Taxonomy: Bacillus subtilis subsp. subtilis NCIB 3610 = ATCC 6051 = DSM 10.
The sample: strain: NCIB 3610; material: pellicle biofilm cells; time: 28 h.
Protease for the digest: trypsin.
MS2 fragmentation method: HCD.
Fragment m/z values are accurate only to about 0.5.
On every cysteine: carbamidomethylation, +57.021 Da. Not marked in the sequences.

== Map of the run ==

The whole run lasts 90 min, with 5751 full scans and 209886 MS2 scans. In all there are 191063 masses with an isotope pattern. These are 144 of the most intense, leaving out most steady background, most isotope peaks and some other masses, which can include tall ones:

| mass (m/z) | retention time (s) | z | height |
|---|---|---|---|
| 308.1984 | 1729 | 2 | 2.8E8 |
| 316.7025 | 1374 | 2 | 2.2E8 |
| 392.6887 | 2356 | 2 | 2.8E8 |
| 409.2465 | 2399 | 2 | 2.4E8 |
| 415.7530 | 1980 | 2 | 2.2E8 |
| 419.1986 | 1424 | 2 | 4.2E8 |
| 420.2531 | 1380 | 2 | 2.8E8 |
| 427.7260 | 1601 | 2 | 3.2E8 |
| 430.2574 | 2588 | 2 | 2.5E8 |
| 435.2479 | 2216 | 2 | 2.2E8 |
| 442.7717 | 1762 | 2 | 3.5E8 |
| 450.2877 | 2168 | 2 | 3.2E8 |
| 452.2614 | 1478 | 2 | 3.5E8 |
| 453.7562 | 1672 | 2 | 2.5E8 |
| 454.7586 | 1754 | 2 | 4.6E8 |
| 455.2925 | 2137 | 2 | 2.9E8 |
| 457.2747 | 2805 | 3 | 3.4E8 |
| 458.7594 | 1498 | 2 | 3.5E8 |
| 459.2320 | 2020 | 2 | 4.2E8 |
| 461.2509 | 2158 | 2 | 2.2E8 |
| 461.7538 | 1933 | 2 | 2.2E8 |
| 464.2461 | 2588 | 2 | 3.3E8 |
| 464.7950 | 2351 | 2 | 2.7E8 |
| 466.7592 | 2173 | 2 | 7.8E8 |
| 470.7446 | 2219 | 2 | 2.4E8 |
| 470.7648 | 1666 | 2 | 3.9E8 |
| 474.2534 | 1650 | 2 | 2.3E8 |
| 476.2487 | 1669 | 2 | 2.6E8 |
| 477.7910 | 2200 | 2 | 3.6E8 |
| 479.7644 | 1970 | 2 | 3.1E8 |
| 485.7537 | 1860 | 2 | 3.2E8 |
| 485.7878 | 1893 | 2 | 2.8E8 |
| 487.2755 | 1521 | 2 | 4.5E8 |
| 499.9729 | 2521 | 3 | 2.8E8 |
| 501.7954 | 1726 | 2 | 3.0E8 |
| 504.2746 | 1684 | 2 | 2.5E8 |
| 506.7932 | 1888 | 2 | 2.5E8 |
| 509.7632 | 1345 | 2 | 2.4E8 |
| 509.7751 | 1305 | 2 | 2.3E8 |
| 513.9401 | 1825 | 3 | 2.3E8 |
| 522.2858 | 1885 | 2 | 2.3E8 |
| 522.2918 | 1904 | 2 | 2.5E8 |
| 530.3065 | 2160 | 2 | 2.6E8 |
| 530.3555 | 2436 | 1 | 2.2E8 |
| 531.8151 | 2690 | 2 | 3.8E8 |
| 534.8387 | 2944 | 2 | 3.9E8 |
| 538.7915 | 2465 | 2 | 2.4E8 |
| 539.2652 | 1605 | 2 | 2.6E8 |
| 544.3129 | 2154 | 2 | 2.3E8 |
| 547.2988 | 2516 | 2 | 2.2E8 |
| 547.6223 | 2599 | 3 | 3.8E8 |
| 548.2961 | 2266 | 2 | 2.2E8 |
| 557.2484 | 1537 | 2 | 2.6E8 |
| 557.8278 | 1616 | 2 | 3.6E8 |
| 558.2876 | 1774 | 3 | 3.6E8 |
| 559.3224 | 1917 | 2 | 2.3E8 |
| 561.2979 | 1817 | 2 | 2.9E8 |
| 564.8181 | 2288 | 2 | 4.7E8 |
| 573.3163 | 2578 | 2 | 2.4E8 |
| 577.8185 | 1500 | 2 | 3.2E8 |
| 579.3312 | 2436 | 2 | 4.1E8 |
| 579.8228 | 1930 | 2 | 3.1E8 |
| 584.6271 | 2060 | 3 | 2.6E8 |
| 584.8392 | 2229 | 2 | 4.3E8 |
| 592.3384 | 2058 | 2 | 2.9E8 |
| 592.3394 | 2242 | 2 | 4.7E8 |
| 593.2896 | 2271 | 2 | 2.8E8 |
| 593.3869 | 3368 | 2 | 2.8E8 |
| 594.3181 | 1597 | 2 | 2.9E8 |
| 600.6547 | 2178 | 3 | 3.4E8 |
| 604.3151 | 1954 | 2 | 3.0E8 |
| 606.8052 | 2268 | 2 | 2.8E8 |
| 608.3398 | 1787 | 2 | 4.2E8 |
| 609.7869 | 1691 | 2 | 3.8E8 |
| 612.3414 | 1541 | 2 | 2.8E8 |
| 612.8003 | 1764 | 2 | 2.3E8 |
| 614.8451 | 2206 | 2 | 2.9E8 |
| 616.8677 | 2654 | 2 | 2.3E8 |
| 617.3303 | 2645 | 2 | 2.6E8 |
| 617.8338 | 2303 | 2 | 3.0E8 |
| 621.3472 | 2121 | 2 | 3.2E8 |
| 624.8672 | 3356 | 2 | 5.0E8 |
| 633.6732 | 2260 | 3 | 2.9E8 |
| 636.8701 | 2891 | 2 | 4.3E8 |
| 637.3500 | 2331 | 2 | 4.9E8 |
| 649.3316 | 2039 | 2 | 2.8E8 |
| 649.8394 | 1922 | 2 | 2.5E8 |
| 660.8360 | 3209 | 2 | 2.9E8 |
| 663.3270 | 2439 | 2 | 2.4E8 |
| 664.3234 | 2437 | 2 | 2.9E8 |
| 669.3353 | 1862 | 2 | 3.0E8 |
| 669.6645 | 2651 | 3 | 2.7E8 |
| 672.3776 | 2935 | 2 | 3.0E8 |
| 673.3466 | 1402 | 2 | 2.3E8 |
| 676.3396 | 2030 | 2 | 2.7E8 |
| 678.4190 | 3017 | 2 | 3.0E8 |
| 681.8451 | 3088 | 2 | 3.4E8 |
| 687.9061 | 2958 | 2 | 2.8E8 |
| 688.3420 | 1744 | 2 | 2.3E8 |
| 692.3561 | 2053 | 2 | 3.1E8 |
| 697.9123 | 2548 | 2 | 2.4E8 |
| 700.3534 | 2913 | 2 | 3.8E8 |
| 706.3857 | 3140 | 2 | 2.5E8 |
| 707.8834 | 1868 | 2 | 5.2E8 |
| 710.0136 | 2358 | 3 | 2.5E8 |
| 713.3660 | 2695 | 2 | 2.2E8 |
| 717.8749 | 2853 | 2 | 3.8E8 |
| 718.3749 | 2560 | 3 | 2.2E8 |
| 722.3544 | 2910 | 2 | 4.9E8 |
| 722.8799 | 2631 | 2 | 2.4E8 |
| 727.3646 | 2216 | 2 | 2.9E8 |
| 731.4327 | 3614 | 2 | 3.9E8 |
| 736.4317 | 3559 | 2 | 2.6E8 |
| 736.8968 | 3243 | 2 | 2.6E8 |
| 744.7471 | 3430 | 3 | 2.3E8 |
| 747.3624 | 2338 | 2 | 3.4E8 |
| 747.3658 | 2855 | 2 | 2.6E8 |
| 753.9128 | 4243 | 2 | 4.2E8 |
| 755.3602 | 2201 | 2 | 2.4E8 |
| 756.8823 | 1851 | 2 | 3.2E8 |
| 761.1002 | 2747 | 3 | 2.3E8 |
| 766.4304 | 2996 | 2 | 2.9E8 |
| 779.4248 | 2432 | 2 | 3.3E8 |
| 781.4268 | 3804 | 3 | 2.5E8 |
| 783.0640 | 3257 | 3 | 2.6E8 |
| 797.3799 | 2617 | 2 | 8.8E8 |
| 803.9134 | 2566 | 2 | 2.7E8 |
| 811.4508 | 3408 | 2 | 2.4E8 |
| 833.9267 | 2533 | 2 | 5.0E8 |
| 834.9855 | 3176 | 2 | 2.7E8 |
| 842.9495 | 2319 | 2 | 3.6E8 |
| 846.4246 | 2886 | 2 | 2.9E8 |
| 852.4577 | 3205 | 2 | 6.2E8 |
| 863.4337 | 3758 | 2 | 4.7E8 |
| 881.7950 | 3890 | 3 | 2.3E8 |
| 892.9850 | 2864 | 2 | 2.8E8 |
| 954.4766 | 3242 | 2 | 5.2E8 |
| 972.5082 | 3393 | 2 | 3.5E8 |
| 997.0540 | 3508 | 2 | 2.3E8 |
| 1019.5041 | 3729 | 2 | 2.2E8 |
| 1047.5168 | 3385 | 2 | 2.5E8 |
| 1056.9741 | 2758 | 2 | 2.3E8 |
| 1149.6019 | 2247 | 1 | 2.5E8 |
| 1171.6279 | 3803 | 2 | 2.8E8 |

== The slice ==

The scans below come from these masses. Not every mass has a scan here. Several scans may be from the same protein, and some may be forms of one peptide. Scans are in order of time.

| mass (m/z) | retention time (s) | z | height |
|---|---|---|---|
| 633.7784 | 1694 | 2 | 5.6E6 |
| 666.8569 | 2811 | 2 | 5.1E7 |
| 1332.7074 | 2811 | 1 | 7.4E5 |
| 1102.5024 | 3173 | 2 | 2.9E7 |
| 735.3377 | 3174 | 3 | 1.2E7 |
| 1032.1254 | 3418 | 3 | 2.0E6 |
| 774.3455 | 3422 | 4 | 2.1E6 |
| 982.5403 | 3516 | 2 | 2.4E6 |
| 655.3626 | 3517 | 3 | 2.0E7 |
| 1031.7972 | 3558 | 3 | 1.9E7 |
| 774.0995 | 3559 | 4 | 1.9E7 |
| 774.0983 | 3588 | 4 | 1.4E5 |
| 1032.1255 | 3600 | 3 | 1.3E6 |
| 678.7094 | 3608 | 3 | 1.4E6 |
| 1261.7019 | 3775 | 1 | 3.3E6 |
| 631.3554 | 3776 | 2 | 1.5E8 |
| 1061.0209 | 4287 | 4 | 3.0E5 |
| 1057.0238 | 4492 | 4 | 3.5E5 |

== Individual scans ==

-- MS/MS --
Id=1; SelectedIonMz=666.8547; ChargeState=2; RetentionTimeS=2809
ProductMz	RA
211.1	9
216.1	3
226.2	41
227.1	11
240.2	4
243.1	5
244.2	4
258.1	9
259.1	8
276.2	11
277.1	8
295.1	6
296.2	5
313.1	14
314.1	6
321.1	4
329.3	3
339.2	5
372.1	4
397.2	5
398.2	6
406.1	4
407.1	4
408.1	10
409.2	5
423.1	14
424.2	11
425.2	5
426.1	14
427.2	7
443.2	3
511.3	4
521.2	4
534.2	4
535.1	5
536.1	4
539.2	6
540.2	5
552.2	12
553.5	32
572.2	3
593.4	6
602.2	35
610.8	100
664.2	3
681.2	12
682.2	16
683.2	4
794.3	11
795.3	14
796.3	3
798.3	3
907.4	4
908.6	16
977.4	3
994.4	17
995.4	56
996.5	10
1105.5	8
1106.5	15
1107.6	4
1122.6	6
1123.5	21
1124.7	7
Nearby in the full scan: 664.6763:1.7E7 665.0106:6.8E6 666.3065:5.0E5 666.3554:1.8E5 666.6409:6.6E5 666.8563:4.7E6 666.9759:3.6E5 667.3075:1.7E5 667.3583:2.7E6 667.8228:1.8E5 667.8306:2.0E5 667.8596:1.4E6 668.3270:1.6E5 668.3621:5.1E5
Call: IPQSLIEEFEK (99%)
From: Uncharacterized protein YfmG (yfmG, O34722)
Explained peaks:
610.8,y10++
994.4,y8+
423.1,y3+
426.1,b4+
681.2,y5+
552.2,y4+
276.2,y2+
794.3,y6+
408.1,b4-H2O+
258.1,y2-H2O+
211.1,b2+
1105.5,y9-NH3+
1122.6,y9+
398.2,a4+
539.2,b5+
535.1,y4-NH3+
339.2,b3+
907.4,y7+
321.1,b3-H2O+
534.2,y4-H2O+
521.2,b5-H2O+
406.1,y3-NH3+
511.3,a5+
664.2,y5-NH3+
977.4,y8-NH3+

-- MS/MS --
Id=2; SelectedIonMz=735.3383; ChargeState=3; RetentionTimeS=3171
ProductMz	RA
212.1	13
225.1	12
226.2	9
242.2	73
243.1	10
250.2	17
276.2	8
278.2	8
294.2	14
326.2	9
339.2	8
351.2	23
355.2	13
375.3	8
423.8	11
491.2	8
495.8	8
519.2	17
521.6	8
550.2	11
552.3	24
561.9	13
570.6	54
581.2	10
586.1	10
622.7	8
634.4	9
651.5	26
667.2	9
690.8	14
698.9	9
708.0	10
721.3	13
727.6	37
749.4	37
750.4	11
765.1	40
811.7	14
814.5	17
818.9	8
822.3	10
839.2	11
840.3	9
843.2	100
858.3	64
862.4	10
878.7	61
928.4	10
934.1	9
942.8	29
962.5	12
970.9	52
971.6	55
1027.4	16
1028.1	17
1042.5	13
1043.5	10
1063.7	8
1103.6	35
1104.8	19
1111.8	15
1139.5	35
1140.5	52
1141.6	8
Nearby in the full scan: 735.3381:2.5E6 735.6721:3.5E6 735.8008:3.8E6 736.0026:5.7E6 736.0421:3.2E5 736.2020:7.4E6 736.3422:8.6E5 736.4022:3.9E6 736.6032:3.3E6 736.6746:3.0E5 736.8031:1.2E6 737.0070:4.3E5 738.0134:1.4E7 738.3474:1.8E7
Call: NYFDQNGILPNNFDFEEK (99%)
From: Uncharacterized protein YfmG (yfmG, O34722)
Explained peaks:
570.6,y9++
1139.5,y9+
552.3,y4+
814.5,y6+
250.2,a2+
1042.5,y8+
839.2,b7+
928.4,y7+
822.3,b7-NH3+
1043.5,y8+ M+1
667.2,y5+
278.2,b2+
276.2,y2+

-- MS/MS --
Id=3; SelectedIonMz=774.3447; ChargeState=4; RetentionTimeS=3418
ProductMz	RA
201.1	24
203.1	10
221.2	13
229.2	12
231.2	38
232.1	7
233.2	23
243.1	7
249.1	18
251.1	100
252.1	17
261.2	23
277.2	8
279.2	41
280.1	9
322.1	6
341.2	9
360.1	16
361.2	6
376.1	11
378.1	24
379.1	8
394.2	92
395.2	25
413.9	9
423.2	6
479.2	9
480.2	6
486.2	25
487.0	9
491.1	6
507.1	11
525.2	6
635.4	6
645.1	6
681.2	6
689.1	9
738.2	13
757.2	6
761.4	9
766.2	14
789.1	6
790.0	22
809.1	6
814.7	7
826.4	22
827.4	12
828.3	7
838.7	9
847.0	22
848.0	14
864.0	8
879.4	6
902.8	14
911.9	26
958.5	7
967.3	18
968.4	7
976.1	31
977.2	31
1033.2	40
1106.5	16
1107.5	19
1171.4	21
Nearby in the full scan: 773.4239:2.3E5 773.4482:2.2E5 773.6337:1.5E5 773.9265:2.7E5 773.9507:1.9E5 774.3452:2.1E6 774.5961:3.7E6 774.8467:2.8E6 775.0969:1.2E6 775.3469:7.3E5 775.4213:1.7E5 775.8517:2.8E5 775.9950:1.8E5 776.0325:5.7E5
Call: DYDIFTEFIEEN(deam)GHIFCHPNEPQNK (60%); else DYDIFTEFIEENGHIFCHPN(deam)EPQNK (20%); else DYDIFTEFIEENGHIFCHPNEPQ(deam)NK (10%)
Same sequence; the site is what is uncertain.
From: Uncharacterized protein YfmG (yfmG, O34722)
Explained peaks (best match):
251.1,a2+
394.2,b3+
279.2,b2+
976.1,y16++
395.2,b3+ M+1
486.2,y4+
261.2,y2+
847.0,y14++
826.4,y7+
1106.5,y9-NH3+ or y18++
827.4,y7+ M+1
376.1,b3-H2O+
507.1,b4+
487.0,y4+ M+1
479.2,a4+
413.9,y7++
243.1,y2-H2O+
814.7,y20+++
757.2,b18+++

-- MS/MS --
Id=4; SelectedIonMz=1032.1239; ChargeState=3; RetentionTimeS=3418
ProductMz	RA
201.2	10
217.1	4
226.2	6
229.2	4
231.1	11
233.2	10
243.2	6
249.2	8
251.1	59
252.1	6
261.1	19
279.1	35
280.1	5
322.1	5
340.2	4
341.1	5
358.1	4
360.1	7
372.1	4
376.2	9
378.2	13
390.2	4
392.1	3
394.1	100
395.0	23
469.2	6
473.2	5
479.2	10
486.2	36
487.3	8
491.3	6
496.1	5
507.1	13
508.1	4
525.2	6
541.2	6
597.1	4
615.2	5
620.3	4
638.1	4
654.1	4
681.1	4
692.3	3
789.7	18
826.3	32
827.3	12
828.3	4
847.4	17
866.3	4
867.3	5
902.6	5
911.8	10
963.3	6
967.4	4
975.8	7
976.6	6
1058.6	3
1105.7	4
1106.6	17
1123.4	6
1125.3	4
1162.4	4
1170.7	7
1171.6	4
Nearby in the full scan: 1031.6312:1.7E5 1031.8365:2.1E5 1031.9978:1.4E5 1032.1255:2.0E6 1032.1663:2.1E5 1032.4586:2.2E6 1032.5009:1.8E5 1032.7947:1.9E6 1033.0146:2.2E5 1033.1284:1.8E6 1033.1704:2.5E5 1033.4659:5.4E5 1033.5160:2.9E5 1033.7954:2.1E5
Call: DYDIFTEFIEEN(deam)GHIFCHPNEPQNK (90%)
From: Uncharacterized protein YfmG (yfmG, O34722)
Explained peaks:
394.1,b3+
251.1,a2+
486.2,y4+
279.1,b2+
826.3,y7+
395.0,b3+ M+1
261.1,y2+
789.7,y13++ or b19+++
847.4,y14++ or b14-H2O++
507.1,b4+
378.2,b6++
827.3,y7+ M+1
479.2,a4+
911.8,y15++
487.3,y4+ M+1
1170.7,y19++
975.8,y16++
1123.4,y9+
469.2,y4-NH3+
615.2,y5+
508.1,b4+ M+1
866.3,b7-H2O+
372.1,y3-NH3+
692.3,y11++

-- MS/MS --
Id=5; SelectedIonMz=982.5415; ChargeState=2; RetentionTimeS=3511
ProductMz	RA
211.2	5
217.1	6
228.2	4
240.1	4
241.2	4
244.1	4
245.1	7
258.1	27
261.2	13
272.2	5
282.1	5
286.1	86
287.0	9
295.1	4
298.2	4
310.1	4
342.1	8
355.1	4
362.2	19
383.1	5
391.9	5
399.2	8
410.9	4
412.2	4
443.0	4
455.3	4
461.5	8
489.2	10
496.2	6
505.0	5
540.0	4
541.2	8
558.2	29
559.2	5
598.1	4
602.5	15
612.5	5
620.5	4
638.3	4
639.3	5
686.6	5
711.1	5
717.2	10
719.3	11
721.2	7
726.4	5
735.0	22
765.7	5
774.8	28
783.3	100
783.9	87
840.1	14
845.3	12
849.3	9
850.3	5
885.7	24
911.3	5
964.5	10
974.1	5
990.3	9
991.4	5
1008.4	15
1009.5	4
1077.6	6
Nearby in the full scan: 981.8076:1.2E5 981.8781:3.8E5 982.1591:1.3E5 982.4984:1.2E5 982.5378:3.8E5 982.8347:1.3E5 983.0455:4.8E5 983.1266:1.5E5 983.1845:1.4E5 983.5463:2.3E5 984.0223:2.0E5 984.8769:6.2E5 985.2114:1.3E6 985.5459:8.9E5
Call: VWLPPFFIDKYPVTNK (99%)
From: Uncharacterized protein YfmG (yfmG, O34722)
Explained peaks:
783.3,y13++
286.1,b2+
558.2,y5+
258.1,a2+
735.0,y12++
362.2,y3+
840.1,y14++
261.2,y2+
964.5,y8+
849.3,y7+
541.2,y5-NH3+
399.2,b3+
721.2,y6+
496.2,b4+
1077.6,y9+
850.3,y7+ M+1
559.2,y5+ M+1
244.1,y2-NH3+

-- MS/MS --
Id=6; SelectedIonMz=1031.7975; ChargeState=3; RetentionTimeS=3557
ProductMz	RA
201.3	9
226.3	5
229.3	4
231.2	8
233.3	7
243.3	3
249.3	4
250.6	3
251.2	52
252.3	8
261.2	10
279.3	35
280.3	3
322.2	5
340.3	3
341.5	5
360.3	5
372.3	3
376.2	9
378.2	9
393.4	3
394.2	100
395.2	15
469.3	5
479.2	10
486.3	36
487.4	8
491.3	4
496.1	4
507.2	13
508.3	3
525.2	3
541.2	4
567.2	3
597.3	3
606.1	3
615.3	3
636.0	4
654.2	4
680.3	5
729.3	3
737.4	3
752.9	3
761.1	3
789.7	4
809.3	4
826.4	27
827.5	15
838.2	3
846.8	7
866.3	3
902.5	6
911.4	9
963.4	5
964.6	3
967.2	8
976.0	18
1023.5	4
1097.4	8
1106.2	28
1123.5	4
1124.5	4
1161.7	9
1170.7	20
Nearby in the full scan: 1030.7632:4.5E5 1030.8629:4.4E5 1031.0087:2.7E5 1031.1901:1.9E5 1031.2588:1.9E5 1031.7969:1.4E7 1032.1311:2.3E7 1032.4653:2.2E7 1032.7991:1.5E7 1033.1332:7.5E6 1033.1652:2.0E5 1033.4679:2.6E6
Against scan 4, this peptide measures about 0.98 Da lighter. Recurring here: scan 4's b4+, b6++, y2+, y4+, y5+, y7+, y9+ and y15++.
Call: DYDIFTEFIEENGHIFCHPNEPQNK (99%)
From: Uncharacterized protein YfmG (yfmG, O34722)
Explained peaks:
394.2,b3+
251.2,a2+
486.3,y4+
279.3,b2+
826.4,y7+
827.5,y7+ M+1
395.2,b3+ M+1
507.2,b4+
261.2,y2+
479.2,a4+
376.2,b3-H2O+
911.4,y15++
378.2,b6++
487.4,y4+ M+1
469.3,y4-NH3+
963.4,y8+
1123.5,y9+
654.2,b5+
597.3,y5-H2O+
615.3,y5+
372.3,y3-NH3+
964.6,y8+ M+1
508.3,b4+ M+1
761.1,y12++

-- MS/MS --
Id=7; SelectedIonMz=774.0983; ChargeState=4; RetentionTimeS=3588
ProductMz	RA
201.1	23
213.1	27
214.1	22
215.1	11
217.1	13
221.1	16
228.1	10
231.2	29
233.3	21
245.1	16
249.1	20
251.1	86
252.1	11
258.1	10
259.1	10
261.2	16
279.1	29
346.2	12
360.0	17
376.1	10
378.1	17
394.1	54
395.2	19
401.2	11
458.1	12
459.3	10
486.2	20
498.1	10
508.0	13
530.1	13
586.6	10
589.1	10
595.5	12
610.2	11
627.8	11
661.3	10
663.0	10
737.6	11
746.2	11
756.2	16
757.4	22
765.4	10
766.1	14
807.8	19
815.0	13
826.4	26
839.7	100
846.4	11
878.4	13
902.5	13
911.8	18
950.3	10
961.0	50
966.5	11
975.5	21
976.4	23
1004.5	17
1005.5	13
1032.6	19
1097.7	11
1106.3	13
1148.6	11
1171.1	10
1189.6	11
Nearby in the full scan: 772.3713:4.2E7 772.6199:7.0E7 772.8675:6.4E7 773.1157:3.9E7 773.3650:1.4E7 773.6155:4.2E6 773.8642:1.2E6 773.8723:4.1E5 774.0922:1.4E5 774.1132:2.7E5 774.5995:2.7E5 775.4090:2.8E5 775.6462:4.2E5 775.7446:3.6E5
The same neutral mass as scan 6, in a different charge state. The peaks in common include that scan's b2+, b3+, y2+, y4+ and y7+.
Call: DYDIFTEFIEENGHIFCHPNEPQNK (90%)
From: Uncharacterized protein YfmG (yfmG, O34722)
Explained peaks:
251.1,a2+
394.1,b3+
279.1,b2+
826.4,y7+
975.5,y16++
486.2,y4+
395.2,b3+ M+1
261.2,y2+
846.4,y14++
376.1,b3-H2O+

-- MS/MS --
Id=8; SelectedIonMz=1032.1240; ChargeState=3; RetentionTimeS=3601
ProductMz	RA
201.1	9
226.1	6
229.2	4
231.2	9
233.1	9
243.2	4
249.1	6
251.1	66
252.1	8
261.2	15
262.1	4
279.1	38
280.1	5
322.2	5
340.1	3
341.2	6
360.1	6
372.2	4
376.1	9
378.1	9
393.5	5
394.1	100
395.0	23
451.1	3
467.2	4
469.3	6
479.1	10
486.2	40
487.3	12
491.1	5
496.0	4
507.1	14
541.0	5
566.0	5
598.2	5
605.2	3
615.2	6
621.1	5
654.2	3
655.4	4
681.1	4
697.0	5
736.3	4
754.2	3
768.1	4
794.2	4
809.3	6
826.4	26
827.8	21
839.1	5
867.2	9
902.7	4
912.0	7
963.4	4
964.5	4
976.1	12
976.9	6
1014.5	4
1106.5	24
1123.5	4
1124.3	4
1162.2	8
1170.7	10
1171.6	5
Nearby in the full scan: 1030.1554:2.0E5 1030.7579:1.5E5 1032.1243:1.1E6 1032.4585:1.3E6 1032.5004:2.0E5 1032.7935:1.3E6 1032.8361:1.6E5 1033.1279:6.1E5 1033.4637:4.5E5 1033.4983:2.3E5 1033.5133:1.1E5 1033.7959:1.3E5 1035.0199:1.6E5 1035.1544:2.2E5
Same precursor as scan 4, but 3 min later. Recurring here: that scan's b6++, y2+, y4+, y5+, y7+, y9+, y16++ and y19++.
Call: DYDIFTEFIEEN(deam)GHIFCHPNEPQNK (90%)
From: Uncharacterized protein YfmG (yfmG, O34722)
Explained peaks:
394.1,b3+
251.1,a2+
486.2,y4+
279.1,b2+
826.4,y7+
395.0,b3+ M+1
261.2,y2+
507.1,b4+
487.3,y4+ M+1
976.1,y16++
1170.7,y19++
479.1,a4+
378.1,b6++
376.1,b3-H2O+
615.2,y5+
372.2,y3-NH3+
1123.5,y9+
963.4,y8+
1124.3,y9+ M+1
654.2,b5+

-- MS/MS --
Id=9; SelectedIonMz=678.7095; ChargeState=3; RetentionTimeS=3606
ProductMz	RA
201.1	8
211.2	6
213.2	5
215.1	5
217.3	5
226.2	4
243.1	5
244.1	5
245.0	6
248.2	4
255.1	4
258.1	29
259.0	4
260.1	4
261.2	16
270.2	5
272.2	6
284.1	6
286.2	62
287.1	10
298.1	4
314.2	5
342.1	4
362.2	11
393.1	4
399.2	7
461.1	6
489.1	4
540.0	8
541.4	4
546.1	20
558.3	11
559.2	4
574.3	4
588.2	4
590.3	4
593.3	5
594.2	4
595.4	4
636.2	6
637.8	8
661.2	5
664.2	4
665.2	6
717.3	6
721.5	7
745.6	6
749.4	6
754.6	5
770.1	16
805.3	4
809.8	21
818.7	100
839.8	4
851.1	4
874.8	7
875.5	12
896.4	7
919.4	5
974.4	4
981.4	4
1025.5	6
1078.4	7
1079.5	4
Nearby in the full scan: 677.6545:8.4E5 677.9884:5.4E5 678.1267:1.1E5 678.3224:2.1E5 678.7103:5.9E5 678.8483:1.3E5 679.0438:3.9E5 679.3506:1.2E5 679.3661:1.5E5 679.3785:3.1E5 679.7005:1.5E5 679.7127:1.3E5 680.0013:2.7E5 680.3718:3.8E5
Relative to scan 5, this peptide measures about 70.04 Da heavier. Shared peaks include scan 5's b2+, b3+, y2+, y3+ and y5+. Moved by the same mass, divided by the ion's charge: scan 5's y12++ to 770.1, y13++ to 818.7, y14++ to 875.5.
Call: VWLPPFFIDK(but)YPVTNK (70%)
From: Uncharacterized protein YfmG (yfmG, O34722), if the peptide is right
Explained peaks:
818.7,y13++
286.2,b2+
258.1,a2+
809.8,y13-NH3++ or y13-H2O++
546.1,y13+++
261.2,y2+
770.1,y12++
875.5,y14++
362.2,y3+
558.3,y5+
399.2,b3+
593.3,b5+
244.1,y2-NH3+
243.1,y2-H2O+
574.3,y9++
559.2,y5+ M+1

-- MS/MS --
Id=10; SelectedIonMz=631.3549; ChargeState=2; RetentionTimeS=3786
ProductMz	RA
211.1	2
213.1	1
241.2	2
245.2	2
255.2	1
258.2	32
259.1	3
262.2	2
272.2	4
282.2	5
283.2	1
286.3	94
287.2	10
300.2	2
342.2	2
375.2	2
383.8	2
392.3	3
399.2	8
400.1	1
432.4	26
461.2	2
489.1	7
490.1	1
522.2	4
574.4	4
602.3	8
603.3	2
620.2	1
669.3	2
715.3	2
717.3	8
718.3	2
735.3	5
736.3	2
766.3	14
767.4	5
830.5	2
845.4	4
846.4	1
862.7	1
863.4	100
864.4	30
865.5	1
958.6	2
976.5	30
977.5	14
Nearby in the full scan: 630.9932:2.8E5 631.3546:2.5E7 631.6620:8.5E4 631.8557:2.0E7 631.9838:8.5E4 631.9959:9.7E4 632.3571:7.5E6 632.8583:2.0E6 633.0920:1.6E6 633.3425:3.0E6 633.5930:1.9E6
Against scan 5, this peptide measures about 702.37 Da lighter. The peaks in common include that scan's b2+ and b3+. Moved by the same mass, divided by the ion's charge: that scan's y9+ to 375.2 (y3+ here), y13++ to 432.4 (y7++ here).
Call: VWLPPFFIDK (99%)
From: Uncharacterized protein YfmG (yfmG, O34722)
Explained peaks:
863.4,y7+
286.3,b2+
258.2,a2+
976.5,y8+
864.4,y7+ M+1
432.4,y7++
977.5,y8+ M+1
766.3,y6+
399.2,b3+
767.4,y6+ M+1
845.4,y7-H2O+
522.2,y4+
375.2,y3+
400.1,b3+ M+1

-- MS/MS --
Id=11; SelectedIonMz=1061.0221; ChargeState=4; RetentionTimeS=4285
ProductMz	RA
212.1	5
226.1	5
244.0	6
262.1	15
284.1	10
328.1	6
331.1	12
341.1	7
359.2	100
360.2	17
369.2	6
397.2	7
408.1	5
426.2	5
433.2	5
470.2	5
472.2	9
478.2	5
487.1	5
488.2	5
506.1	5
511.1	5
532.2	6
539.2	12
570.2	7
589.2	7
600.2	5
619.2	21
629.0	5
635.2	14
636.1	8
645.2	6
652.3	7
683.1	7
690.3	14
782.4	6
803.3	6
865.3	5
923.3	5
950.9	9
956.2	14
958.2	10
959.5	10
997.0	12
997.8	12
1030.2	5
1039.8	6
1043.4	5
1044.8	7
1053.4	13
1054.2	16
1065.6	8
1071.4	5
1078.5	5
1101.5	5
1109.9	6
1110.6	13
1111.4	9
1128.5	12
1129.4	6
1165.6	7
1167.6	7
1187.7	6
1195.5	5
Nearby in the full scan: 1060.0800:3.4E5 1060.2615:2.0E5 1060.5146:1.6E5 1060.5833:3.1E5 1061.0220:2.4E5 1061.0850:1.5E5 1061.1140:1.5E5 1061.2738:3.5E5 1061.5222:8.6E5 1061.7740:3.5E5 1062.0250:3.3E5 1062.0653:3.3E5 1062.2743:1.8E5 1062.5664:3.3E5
Call: IPQSLIEEFEKTEEDGM(ox)ILIPGGFFEFGLNENEIPDK (90%)
From: Uncharacterized protein YfmG (yfmG, O34722)
Explained peaks:
359.2,y3+
360.2,y3+ M+1
262.1,y2+
1053.4,b18++
539.2,b5+
997.0,b17++
1128.5,y10+
472.2,y4+
341.1,y3-H2O+
652.3,b6+
244.0,y2-H2O+
1129.4,y10+ M+1
408.1,b4-H2O+
426.2,b4+

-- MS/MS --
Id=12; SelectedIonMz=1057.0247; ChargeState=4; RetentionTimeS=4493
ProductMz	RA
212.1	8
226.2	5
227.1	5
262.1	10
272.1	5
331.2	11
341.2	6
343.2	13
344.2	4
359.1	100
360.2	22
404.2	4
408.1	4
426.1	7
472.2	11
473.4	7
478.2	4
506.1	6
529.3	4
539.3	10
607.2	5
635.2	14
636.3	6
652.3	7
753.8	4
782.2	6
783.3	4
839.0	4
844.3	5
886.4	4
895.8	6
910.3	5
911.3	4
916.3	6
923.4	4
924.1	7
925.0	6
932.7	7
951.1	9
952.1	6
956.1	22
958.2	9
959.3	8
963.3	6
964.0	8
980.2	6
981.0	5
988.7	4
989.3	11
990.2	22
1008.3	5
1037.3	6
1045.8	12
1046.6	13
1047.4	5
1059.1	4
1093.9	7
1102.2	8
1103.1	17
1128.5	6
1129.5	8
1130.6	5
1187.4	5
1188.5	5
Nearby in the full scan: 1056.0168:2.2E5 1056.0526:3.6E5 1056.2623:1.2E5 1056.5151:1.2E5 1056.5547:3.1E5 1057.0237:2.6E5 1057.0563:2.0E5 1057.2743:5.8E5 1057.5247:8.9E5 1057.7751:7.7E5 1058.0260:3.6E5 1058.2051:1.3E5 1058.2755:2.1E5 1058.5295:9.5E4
Relative to scan 11, this peptide measures about 15.99 Da lighter. The peaks in common include that scan's b4+, b5+, b6+, y2+, y3+, y4+ and y10+. Shifted by that mass, divided by the ion's charge: that scan's b17++ to 989.3, b18++ to 1045.8.
Call: IPQSLIEEFEKTEEDGMILIPGGFFEFGLNENEIPDK (90%)
From: Uncharacterized protein YfmG (yfmG, O34722)
Explained peaks:
359.1,y3+
360.2,y3+ M+1
635.2,b6-NH3+
1045.8,b18++
472.2,y4+
989.3,b17++
539.3,b5+
262.1,y2+
958.2,y8+
1102.2,b19++
426.1,b4+
652.3,b6+
636.3,b6-NH3+ M+1
1128.5,y10+
910.3,b8+
844.3,y7+
408.1,b4-H2O+

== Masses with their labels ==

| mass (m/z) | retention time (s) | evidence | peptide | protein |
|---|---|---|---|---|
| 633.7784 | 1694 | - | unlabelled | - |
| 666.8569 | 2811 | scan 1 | IPQSLIEEFEK | yfmG |
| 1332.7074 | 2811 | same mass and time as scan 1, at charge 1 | IPQSLIEEFEK | yfmG |
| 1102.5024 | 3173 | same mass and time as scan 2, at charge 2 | NYFDQNGILPNNFDFEEK | yfmG |
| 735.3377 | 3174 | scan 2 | NYFDQNGILPNNFDFEEK | yfmG |
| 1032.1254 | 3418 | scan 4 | DYDIFTEFIEEN(deam)GHIFCHPNEPQNK | yfmG |
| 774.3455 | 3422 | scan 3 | DYDIFTEFIEEN(deam)GHIFCHPNEPQNK (site uncertain) | yfmG |
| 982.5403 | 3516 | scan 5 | VWLPPFFIDKYPVTNK | yfmG |
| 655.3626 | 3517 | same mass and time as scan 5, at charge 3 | VWLPPFFIDKYPVTNK | yfmG |
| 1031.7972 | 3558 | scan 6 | DYDIFTEFIEENGHIFCHPNEPQNK | yfmG |
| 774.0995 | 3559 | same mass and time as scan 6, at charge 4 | DYDIFTEFIEENGHIFCHPNEPQNK | yfmG |
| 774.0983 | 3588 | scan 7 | DYDIFTEFIEENGHIFCHPNEPQNK | yfmG |
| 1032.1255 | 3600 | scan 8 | DYDIFTEFIEEN(deam)GHIFCHPNEPQNK | yfmG |
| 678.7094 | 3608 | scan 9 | VWLPPFFIDK(but)YPVTNK (uncertain) | yfmG, if the peptide is right |
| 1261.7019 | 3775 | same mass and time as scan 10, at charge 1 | VWLPPFFIDK | yfmG |
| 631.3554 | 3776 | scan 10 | VWLPPFFIDK | yfmG |
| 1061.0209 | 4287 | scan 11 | IPQSLIEEFEKTEEDGM(ox)ILIPGGFFEFGLNENEIPDK | yfmG |
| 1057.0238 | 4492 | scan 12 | IPQSLIEEFEKTEEDGMILIPGGFFEFGLNENEIPDK | yfmG |

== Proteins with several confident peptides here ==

- Scans 1, 2, 3, 4, 5, 6, 7, 8, 10, 11 and 12: 6 peptides of Uncharacterized protein YfmG (yfmG, O34722). These scans cover residues 171-225 and 238-278 of its 487 residues. Scan 9 may belong here too.